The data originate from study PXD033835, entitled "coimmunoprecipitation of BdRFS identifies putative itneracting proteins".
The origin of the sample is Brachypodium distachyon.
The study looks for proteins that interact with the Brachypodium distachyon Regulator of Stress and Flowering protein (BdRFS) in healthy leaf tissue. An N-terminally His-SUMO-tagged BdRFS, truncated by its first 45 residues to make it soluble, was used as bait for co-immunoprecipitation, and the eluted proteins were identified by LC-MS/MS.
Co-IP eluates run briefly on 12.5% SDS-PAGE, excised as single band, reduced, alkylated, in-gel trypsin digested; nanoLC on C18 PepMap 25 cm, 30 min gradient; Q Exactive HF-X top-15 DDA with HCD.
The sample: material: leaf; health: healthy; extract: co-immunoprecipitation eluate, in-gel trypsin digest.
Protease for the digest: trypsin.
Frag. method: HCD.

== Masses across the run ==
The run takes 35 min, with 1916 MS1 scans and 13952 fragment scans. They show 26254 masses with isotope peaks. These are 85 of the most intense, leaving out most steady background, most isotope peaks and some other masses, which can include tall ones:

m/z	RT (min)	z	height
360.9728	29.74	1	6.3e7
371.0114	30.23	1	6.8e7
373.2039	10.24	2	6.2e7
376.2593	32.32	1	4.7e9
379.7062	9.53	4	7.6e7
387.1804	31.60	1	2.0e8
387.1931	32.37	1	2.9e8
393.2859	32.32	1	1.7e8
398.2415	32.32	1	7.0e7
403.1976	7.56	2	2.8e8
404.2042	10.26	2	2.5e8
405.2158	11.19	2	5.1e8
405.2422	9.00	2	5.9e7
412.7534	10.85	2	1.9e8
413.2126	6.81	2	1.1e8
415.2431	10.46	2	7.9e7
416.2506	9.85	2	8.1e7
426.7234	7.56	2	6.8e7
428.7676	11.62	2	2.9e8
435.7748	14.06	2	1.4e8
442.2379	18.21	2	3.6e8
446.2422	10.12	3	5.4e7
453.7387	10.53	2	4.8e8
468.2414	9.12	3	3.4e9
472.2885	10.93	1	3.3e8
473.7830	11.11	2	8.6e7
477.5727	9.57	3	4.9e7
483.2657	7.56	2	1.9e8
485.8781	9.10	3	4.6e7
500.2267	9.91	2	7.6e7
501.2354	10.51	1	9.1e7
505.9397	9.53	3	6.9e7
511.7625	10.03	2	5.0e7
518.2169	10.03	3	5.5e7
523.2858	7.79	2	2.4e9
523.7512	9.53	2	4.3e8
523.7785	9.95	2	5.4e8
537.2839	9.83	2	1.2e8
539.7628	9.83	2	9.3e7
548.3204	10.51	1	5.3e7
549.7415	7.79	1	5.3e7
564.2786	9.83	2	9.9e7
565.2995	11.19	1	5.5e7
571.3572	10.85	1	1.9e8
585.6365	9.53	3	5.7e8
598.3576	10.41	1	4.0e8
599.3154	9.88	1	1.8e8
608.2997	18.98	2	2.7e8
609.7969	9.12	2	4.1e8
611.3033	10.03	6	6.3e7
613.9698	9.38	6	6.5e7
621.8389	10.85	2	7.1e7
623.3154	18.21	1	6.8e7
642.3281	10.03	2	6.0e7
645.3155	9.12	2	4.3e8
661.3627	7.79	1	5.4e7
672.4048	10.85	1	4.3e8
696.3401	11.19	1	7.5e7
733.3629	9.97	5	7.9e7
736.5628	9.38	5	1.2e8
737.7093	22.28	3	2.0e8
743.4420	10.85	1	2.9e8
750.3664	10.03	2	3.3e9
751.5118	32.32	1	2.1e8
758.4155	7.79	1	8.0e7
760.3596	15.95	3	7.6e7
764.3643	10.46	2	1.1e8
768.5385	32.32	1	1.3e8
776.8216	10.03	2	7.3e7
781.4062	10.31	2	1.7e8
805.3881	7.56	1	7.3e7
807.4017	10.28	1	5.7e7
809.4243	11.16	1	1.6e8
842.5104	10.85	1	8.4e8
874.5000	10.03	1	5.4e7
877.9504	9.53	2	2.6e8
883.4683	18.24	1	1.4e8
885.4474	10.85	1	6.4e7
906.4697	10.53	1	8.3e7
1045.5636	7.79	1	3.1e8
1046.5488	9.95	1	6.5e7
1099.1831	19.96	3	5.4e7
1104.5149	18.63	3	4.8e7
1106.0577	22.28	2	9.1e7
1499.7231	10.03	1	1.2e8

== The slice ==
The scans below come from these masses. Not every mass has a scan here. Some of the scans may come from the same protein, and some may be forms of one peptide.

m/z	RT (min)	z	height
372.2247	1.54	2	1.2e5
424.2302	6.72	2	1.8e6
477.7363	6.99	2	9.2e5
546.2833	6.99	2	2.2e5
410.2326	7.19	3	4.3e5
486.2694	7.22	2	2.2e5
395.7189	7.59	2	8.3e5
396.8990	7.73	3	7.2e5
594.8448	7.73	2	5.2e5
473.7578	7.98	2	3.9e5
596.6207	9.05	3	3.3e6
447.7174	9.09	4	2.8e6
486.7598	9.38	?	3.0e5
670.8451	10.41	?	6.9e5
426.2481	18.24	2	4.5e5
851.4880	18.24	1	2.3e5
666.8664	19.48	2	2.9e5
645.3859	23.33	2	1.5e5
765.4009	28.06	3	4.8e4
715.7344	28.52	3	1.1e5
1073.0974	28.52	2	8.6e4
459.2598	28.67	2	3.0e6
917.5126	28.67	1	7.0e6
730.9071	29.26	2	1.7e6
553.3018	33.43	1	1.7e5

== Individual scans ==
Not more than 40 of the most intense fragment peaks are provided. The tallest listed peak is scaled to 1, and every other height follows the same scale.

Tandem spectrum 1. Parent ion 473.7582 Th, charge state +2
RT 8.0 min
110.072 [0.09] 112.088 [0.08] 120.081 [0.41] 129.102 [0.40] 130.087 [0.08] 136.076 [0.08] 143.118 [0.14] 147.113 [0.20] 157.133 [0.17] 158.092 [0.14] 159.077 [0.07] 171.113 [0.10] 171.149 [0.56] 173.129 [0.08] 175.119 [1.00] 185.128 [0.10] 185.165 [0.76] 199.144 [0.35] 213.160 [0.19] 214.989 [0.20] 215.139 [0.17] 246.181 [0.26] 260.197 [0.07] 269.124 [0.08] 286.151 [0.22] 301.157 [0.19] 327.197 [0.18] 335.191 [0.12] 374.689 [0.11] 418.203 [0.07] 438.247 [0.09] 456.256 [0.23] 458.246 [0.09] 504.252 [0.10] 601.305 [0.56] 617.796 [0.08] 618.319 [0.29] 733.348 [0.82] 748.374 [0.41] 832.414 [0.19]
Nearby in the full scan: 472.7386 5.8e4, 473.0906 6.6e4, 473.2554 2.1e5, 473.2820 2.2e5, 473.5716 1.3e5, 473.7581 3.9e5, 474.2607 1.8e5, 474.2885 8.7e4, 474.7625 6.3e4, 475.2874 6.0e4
Best match: VVFPNSQR [almost certain, 98%]
Annotation:
112.088,R-NH3 immonium
120.081,F immonium
158.092,y1-NH3
171.149,a2
175.119,y1
199.144,b2
286.151,y2-NH3
301.157,y5 2+
374.689,y6 2+
504.252,y4
601.305,y5
748.374,y6

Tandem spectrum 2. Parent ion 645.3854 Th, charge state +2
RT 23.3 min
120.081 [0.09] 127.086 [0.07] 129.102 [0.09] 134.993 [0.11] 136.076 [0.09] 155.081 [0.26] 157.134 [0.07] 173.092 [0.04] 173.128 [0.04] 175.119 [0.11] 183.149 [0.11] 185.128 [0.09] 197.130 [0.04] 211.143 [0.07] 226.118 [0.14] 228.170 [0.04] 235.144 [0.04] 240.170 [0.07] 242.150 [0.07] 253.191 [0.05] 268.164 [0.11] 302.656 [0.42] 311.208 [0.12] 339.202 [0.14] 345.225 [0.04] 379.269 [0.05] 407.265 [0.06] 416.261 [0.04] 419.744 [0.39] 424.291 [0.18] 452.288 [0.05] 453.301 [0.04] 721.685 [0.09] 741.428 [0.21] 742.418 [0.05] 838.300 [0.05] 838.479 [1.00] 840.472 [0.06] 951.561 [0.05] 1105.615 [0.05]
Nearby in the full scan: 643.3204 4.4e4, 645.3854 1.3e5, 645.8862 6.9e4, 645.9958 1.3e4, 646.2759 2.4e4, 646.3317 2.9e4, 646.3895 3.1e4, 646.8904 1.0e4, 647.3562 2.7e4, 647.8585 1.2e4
Best match: LAGPLPPEVAGLR [almost certain, 99%]
Annotation:
127.086,internal GP-CO
155.081,internal GP
157.134,a2
175.119,y1
183.149,internal PL-CO
185.128,b2
211.143,internal PL
226.118,internal AGP
242.150,b3
268.164,internal GPL
311.208,a4
339.202,b4
345.225,y3
416.261,y4
419.744,y8 2+
424.291,a5
452.288,b5
741.428,y7
838.479,y8
951.561,y9

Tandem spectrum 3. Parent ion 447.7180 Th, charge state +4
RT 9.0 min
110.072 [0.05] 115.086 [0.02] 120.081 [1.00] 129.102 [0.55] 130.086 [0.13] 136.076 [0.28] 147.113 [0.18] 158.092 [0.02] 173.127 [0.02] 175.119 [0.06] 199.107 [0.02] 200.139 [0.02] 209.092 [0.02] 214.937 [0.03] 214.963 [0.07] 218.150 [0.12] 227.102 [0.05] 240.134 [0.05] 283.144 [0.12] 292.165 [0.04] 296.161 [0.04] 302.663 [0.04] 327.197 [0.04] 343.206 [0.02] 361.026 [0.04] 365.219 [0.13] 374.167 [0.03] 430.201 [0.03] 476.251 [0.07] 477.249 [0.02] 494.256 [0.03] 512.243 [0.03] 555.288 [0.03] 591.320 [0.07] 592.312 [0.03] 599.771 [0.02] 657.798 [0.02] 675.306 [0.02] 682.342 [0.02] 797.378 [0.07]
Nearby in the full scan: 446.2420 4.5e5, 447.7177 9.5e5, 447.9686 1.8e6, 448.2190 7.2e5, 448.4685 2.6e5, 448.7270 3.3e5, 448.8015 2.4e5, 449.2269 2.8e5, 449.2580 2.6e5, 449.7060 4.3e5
Best match: FYKEEEKNEPEFAK [highly likely, 90%]
Annotation:
120.081,F immonium
129.102,y1-H2O
130.086,y1-NH3
136.076,Y immonium
147.113,y1
199.107,internal EP-CO
200.139,y2-H2O
209.092,internal EP-H2O
218.150,y2
227.102,internal EP
283.144,a2
292.165,internal YK
296.161,y5 2+
365.219,y3
476.251,y4-H2O
494.256,y4

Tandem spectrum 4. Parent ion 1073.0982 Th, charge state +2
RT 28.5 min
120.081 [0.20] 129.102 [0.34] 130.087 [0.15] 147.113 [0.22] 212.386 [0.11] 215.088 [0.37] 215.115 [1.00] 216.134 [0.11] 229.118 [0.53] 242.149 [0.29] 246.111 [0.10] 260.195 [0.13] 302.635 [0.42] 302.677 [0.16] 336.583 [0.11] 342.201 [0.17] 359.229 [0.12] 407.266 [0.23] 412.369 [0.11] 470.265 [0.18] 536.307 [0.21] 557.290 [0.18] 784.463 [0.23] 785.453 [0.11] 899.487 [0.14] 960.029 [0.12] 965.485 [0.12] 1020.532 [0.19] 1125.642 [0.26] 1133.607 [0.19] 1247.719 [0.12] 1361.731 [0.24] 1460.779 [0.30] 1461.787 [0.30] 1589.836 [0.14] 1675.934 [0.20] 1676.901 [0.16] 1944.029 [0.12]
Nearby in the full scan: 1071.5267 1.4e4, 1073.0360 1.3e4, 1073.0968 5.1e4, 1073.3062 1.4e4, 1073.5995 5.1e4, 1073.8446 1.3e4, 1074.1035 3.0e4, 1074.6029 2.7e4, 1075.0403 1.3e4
Best match: VELQSKVDLLNQEIEFLK [almost certain, 99%]
Annotation:
120.081,F immonium
129.102,y1-H2O
130.087,y1-NH3
147.113,y1
216.134,internal SK
229.118,b2
242.149,internal LQ
260.195,y2
342.201,b3
407.266,y3
470.265,b4
536.307,y4
557.290,b5
784.463,b7
899.487,b8
1020.532,y8
1125.642,b10
1133.607,y9
1361.731,y11
1460.779,y12
1461.787,y12 isotope
1675.934,y14

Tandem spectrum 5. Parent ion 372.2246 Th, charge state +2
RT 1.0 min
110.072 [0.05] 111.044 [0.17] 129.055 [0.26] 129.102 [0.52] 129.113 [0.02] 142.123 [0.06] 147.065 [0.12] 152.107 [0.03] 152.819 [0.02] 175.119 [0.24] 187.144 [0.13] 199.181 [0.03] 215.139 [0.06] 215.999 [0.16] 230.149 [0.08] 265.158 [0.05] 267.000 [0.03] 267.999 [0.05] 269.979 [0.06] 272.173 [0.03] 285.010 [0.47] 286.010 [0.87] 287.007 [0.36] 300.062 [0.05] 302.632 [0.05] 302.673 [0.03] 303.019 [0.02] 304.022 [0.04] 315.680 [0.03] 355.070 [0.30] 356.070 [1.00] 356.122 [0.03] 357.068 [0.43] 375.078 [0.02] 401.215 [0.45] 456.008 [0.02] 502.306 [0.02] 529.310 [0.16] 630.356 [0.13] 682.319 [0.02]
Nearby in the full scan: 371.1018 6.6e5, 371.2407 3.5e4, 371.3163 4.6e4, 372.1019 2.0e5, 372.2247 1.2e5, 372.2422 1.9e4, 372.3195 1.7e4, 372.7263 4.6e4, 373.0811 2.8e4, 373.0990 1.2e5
Best match: LTGSLPR [less likely, 20%]; else ITGSIPR [less likely, 20%]
Annotation for the first candidate:
129.113,R immonium
175.119,y1
187.144,a2
215.139,b2
265.158,y5 2+
272.173,y2
315.680,y6 2+
529.310,y5
630.356,y6

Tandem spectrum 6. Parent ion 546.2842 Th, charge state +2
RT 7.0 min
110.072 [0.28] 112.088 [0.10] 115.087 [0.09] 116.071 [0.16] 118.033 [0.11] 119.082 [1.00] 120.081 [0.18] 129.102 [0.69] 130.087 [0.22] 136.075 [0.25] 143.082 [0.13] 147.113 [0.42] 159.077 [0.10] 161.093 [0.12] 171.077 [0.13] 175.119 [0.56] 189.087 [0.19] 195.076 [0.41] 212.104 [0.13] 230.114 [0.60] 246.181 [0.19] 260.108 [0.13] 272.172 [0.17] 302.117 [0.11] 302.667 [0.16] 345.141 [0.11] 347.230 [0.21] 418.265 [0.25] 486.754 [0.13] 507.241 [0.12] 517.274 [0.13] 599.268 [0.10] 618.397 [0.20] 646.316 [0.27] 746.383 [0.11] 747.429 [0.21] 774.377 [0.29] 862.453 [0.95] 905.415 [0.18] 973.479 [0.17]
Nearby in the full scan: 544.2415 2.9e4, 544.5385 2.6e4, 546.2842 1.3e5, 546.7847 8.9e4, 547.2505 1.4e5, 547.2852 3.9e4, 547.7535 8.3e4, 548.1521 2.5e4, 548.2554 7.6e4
Best match: TQDESLATVK [almost certain, 99%]
Annotation:
129.102,y1-H2O
130.087,y1-NH3
147.113,y1
212.104,b2-H2O
230.114,b2
246.181,y2
345.141,b3
347.230,y3
418.265,y4
486.754,y9-H2O 2+
747.429,y7
862.453,y8
973.479,y9-NH3

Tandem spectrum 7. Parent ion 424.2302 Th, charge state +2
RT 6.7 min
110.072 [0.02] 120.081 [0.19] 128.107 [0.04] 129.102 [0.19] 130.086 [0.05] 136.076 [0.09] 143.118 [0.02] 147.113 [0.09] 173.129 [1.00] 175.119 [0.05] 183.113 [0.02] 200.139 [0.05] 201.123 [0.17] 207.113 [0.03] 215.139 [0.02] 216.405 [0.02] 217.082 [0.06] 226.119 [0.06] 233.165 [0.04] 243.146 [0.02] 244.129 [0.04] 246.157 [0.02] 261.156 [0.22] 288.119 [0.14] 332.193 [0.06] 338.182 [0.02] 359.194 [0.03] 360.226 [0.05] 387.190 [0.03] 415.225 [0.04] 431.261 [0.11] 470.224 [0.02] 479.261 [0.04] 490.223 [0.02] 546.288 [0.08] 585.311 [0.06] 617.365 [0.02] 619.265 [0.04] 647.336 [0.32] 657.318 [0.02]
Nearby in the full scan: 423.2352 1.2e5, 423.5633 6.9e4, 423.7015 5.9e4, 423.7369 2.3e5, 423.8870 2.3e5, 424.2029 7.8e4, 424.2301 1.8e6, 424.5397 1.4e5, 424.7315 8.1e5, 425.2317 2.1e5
Best match: LSLSDANK [about even, 50%]; else SLTVDNAK [less likely, 20%]
Annotation for the first candidate:
129.102,y1-H2O
130.086,y1-NH3
147.113,y1
173.129,a2
183.113,b2-H2O
201.123,b2
243.146,y2-H2O
244.129,y2-NH3
261.156,y2
332.193,y3
387.190,internal LSDA
415.225,precursor-H2O 2+
647.336,y6

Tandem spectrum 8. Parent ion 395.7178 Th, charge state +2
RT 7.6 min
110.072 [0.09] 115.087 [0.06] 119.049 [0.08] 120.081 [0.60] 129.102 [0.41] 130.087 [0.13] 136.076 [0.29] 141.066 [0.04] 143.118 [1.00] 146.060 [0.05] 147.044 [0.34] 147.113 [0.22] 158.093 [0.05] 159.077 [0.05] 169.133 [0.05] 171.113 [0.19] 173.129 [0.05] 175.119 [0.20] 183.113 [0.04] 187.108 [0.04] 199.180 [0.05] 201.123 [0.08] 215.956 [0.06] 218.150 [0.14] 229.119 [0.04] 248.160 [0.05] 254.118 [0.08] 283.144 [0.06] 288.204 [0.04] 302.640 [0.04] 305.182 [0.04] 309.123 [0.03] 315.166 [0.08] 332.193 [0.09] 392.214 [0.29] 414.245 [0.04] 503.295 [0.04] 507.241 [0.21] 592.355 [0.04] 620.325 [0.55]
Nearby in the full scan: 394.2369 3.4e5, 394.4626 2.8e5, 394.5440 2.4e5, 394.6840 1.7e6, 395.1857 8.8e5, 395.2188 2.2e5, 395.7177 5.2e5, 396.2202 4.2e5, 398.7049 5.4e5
Best match: GILDSGTK [highly likely, 95%]
Annotation:
129.102,y1-H2O
130.087,y1-NH3
141.066,internal GT-H2O
143.118,a2
147.113,y1
159.077,internal GT
171.113,b2
201.123,internal LD-CO
229.119,internal LD
248.160,y2
305.182,y3
392.214,y4
507.241,y5
620.325,y6

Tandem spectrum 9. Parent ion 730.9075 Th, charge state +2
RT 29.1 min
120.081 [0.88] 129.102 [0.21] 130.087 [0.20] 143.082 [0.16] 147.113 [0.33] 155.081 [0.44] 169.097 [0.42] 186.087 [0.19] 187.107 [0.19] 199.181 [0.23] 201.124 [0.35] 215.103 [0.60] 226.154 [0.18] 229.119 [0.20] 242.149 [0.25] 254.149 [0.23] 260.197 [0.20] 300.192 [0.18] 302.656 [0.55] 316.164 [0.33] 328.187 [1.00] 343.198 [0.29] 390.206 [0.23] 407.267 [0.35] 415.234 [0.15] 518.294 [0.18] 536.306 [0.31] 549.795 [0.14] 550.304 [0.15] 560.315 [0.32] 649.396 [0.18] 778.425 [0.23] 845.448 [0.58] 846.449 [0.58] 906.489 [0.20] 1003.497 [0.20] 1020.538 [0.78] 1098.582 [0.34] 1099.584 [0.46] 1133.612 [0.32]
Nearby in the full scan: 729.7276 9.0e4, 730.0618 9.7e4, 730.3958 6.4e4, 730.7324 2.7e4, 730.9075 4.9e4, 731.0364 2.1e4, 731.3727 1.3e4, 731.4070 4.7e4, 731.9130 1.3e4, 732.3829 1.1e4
Against scan 4, this peptide measures about 684.38 Da lighter. The peaks in common include that scan's y1, y2, y3, y4, y8 and y9. Moved by the same mass: that scan's b8 to 215.103 (b2 here).
Best match: VDLLNQEIEFLK [almost certain, 99%]
Annotation:
120.081,F immonium
129.102,y1-H2O
130.087,y1-NH3
147.113,y1
187.107,a2
201.124,internal DL-CO
215.103,b2
229.119,internal DL
260.197,y2
300.192,a3
328.187,b3
407.267,y3
518.294,y4-H2O
536.306,y4
649.396,y5
778.425,y6
906.489,y7
1003.497,y8-NH3
1020.538,y8
1133.612,y9

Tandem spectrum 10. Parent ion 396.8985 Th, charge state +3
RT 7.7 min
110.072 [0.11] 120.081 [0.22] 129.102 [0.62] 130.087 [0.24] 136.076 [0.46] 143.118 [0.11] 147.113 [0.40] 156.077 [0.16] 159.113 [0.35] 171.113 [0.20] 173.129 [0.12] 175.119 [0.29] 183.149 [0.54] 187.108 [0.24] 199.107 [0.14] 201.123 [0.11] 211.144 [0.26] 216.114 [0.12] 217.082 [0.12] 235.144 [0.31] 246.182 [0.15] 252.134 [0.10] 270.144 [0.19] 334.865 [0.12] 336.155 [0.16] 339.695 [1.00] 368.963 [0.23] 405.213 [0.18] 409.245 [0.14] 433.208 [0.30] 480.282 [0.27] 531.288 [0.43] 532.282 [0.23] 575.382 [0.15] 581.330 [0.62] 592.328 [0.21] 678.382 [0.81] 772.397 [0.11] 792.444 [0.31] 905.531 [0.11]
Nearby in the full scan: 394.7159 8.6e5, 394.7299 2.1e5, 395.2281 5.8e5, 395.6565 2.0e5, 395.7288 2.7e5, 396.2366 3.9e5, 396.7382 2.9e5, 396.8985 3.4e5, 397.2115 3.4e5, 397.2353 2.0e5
Best match: VSPLSLSEKTK [almost certain, 99%]
Annotation:
129.102,y1-H2O
130.087,y1-NH3
147.113,y1
159.113,a2
187.108,b2
334.865,y9 3+
592.328,y5
792.444,y7
905.531,y8

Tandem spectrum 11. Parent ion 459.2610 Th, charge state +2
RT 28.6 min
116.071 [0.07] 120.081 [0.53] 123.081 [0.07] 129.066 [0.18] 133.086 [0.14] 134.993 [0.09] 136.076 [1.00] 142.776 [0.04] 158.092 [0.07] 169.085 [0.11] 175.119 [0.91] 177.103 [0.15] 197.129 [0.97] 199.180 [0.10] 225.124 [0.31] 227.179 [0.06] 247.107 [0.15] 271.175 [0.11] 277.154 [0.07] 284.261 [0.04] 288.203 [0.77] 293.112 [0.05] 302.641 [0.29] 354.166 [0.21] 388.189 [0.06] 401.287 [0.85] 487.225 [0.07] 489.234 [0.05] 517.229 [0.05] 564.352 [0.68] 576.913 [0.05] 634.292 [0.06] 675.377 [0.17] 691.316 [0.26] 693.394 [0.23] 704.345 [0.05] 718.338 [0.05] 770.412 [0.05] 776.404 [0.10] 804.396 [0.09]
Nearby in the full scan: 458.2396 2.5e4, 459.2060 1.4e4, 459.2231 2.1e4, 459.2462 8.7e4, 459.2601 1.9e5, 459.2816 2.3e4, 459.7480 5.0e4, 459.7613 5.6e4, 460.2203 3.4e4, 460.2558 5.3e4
Best match: (-17.03)-QIEYLIR [almost certain, 99%]
Annotation:
136.076,Y immonium
158.092,y1-NH3
175.119,y1
197.129,a2
225.124,b2
271.175,y2-NH3
277.154,internal YL
288.203,y2
293.112,internal EY
354.166,b3
401.287,y3
489.234,a4
517.229,b4
564.352,y4
675.377,y5-H2O
693.394,y5

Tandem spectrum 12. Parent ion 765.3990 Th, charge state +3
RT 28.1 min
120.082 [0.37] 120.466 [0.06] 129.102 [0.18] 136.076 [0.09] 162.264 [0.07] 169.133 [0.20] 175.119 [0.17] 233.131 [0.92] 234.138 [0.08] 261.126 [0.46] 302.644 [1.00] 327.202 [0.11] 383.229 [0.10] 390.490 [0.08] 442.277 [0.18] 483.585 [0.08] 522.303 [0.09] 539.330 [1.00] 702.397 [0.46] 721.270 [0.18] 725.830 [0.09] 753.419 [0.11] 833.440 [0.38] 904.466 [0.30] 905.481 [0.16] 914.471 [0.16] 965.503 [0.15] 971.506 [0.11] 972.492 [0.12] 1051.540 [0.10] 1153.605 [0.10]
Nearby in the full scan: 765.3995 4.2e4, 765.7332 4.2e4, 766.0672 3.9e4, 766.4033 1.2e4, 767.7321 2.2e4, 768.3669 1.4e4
Best match: M(+15.99)IPTKPMVVETFAMYPPLGR [highly likely, 85%]
Annotation:
120.082,F immonium
136.076,Y immonium
175.119,y1
233.131,a2
234.138,a2 isotope
261.126,b2
327.202,internal PTK
442.277,y4
522.303,y5-NH3
539.330,y5
702.397,y6
833.440,y7
904.466,y8
1051.540,y9

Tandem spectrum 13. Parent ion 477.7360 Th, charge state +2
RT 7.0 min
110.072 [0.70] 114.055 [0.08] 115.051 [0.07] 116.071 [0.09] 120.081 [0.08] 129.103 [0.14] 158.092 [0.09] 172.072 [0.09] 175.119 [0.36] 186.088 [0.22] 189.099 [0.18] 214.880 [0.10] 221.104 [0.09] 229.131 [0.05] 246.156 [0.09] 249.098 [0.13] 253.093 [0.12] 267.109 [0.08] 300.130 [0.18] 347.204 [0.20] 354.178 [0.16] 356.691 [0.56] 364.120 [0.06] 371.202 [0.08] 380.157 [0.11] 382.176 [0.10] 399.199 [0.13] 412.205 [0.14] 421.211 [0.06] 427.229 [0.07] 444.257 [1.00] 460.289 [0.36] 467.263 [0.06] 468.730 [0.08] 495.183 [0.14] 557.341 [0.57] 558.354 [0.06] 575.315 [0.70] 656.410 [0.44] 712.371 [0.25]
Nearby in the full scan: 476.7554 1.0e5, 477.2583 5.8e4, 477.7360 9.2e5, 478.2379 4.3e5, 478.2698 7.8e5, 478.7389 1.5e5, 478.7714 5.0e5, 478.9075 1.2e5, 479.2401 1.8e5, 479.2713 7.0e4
Best match: (+42.01)-AEHDLTAR [almost certain, 99%]
Annotation:
110.072,H immonium
114.055,b1
158.092,y1-NH3
175.119,y1
229.131,y2-NH3
246.156,y2
249.098,internal EH-H2O
253.093,internal HD
267.109,internal EH
347.204,y3
356.691,y6 2+
380.157,b3
412.205,y7-H2O 2+
421.211,y7 2+
460.289,y4
468.730,precursor-H2O 2+
495.183,b4
575.315,y5
712.371,y6
Likely also present: GGGQVIPTAR/2 at m/z 478.27, with b2 115.051, b3 172.072, b4 300.130, b5 399.199, y4 444.257, y5 557.341, y6 656.410

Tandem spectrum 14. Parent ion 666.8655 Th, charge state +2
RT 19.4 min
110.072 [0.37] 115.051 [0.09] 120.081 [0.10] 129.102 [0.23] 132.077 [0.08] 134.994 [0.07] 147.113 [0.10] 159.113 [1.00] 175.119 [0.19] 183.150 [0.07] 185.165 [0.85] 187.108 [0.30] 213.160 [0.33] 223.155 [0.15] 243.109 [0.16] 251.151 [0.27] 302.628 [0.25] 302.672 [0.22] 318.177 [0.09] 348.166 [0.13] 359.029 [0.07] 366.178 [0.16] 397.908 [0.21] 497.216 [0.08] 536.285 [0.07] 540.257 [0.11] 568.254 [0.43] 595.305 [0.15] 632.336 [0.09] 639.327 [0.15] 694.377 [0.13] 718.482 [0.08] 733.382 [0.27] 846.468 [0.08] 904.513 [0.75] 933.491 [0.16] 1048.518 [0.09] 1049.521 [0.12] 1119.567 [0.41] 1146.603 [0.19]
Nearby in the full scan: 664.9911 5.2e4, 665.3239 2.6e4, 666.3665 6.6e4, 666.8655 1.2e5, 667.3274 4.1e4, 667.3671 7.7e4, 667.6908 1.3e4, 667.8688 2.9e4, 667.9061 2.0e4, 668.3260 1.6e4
Best match: SVGGQPIVFDSVK [highly likely, 90%]
Annotation:
120.081,F immonium
129.102,y1-H2O
147.113,y1
159.113,a2
187.108,b2
243.109,internal GGQ
595.305,y5
694.377,y6
904.513,y8
1146.603,y11

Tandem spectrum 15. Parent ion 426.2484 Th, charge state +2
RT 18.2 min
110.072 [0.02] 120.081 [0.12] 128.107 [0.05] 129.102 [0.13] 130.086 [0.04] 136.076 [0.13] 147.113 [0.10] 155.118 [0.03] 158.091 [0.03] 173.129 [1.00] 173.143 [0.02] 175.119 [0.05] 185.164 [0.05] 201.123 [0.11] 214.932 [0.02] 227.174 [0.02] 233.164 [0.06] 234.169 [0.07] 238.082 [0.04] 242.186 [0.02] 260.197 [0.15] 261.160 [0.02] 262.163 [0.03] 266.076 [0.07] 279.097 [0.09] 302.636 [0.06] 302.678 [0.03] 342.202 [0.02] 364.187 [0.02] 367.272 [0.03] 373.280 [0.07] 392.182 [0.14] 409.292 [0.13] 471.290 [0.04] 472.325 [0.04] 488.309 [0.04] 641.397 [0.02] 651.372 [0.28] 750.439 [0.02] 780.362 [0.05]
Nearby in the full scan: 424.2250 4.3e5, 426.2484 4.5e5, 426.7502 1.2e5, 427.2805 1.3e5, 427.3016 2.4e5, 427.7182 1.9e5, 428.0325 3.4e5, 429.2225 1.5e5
Best match: TVYDILK [almost certain, 99%]
Annotation:
129.102,y1-H2O
130.086,y1-NH3
136.076,Y immonium
147.113,y1
173.129,a2
201.123,b2
227.174,internal IL
242.186,y2-H2O
260.197,y2
279.097,internal YD
342.202,internal DIL
364.187,b3
373.280,y3
392.182,internal YDI
488.309,y4
651.372,y5
750.439,y6

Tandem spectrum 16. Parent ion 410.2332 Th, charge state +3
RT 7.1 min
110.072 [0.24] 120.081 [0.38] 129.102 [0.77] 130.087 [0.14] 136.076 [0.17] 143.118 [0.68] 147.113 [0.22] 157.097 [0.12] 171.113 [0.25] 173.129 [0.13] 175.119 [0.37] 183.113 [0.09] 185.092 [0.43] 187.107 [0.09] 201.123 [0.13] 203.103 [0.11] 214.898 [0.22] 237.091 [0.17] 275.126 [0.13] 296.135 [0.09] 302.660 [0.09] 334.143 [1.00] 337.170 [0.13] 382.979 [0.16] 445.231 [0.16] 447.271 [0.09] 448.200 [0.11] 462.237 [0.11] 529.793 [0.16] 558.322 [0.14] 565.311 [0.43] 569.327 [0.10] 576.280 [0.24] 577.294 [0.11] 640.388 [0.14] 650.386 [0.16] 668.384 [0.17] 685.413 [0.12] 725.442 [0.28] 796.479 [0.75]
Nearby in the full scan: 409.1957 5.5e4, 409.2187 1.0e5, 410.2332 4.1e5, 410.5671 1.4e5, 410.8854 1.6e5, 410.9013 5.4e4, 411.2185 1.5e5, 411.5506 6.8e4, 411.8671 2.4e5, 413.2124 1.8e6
Best match: VANRLNVKPSM [almost certain, 99%]
Annotation:
143.118,a2
171.113,b2
237.091,y2
334.143,y3
462.237,y4
529.793,y9 2+
565.311,y10 2+
640.388,a6
668.384,b6

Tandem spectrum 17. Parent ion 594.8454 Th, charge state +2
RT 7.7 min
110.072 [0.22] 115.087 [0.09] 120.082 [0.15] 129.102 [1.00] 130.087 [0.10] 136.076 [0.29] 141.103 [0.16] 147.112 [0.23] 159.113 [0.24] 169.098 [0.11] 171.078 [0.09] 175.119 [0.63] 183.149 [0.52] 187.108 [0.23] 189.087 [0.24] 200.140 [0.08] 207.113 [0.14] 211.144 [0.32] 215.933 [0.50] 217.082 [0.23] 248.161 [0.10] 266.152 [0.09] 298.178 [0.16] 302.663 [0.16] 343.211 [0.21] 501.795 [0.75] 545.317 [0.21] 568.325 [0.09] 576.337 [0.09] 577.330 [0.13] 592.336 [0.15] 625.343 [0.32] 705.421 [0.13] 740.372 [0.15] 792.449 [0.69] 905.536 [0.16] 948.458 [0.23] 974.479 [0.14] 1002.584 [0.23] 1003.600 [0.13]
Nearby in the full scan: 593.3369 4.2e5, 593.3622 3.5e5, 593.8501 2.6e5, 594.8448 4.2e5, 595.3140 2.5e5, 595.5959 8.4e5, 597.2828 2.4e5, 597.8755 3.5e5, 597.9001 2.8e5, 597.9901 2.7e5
The same neutral mass as scan 10, at another charge and at about the same time. Shared peaks include scan 10's b2, y1, y5, y7 and y8.
Best match: VSPLSLSEKTK [almost certain, 99%]
Annotation:
129.102,y1-H2O
130.087,y1-NH3
147.112,y1
159.113,a2
169.098,b2-H2O
187.108,b2
248.161,y2
266.152,b3-H2O
298.178,internal SPL
501.795,y9 2+
545.317,y10 2+
592.336,y5
705.421,y6
792.449,y7
905.536,y8
1002.584,y9

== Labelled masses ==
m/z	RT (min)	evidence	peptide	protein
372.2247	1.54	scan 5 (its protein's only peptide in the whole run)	LTGSLPR (only a guess)	non-specific serine/threonine protein kinase (A0A0Q3J2S9), if the peptide is right (rests on one peptide)
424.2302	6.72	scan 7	LSLSDANK (only a guess)	-
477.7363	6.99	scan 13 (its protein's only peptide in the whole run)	(+42.01)-AEHDLTAR	Eukaryotic translation initiation factor 3 subunit E (I1H2L5) (rests on one peptide)
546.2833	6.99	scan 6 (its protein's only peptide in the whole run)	TQDESLATVK	Purple acid phosphatase (I1H4B9) (rests on one peptide)
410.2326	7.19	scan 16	VANRLNVKPSM	Catalase (I1HWC4)
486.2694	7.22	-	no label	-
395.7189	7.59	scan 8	GILDSGTK	Glutamate-1-semialdehyde 2,1-aminomutase, chloroplastic (I1I8X4)
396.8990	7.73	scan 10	VSPLSLSEKTK	rps14
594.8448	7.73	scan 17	VSPLSLSEKTK	rps14
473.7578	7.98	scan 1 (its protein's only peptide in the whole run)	VVFPNSQR	Brix domain-containing protein (I1I1H4) (rests on one peptide)
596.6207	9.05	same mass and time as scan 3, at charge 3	FYKEEEKNEPEFAK	Phosphoglycerate kinase (I1HI26)
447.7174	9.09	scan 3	FYKEEEKNEPEFAK	Phosphoglycerate kinase (I1HI26)
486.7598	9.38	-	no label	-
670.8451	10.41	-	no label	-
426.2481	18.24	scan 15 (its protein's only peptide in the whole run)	TVYDILK	rps16 (rests on one peptide)
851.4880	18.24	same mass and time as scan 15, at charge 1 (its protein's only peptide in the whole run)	TVYDILK	rps16 (rests on one peptide)
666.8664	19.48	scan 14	SVGGQPIVFDSVK	Glutamate-1-semialdehyde 2,1-aminomutase, chloroplastic (I1I8X4)
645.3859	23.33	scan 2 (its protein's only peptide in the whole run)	LAGPLPPEVAGLR	Cell wall hydroxyproline-rich glycoprotein (I1HCN5) (rests on one peptide)
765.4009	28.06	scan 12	M(+15.99)IPTKPMVVETFAMYPPLGR	Elongation factor 1-alpha (I1GMP2)
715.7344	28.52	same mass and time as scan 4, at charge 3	VELQSKVDLLNQEIEFLK	KRT2 of Homo sapiens (or a close relative), a contaminant
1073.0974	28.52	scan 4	VELQSKVDLLNQEIEFLK	KRT2 of Homo sapiens (or a close relative), a contaminant
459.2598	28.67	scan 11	(-17.03)-QIEYLIR	Ribulose bisphosphate carboxylase small subunit, chloroplastic (I1IIT7)
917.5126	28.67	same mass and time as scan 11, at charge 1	(-17.03)-QIEYLIR	Ribulose bisphosphate carboxylase small subunit, chloroplastic (I1IIT7)
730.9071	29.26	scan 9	VDLLNQEIEFLK	KRT2 of Homo sapiens (or a close relative), a contaminant
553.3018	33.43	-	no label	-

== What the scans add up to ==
- Scans 4 and 9: 2 peptides of Keratin, type II cytoskeletal 2 epidermal (KRT2, P35908, Homo sapiens), a common contaminant. These scans cover residues 297-314 of its 639 residues.
- Scans 8 and 14: 2 peptides of Glutamate-1-semialdehyde 2,1-aminomutase, chloroplastic (LOC100845106, I1I8X4). These scans cover residues 75-87 and 381-388 of its 472 residues.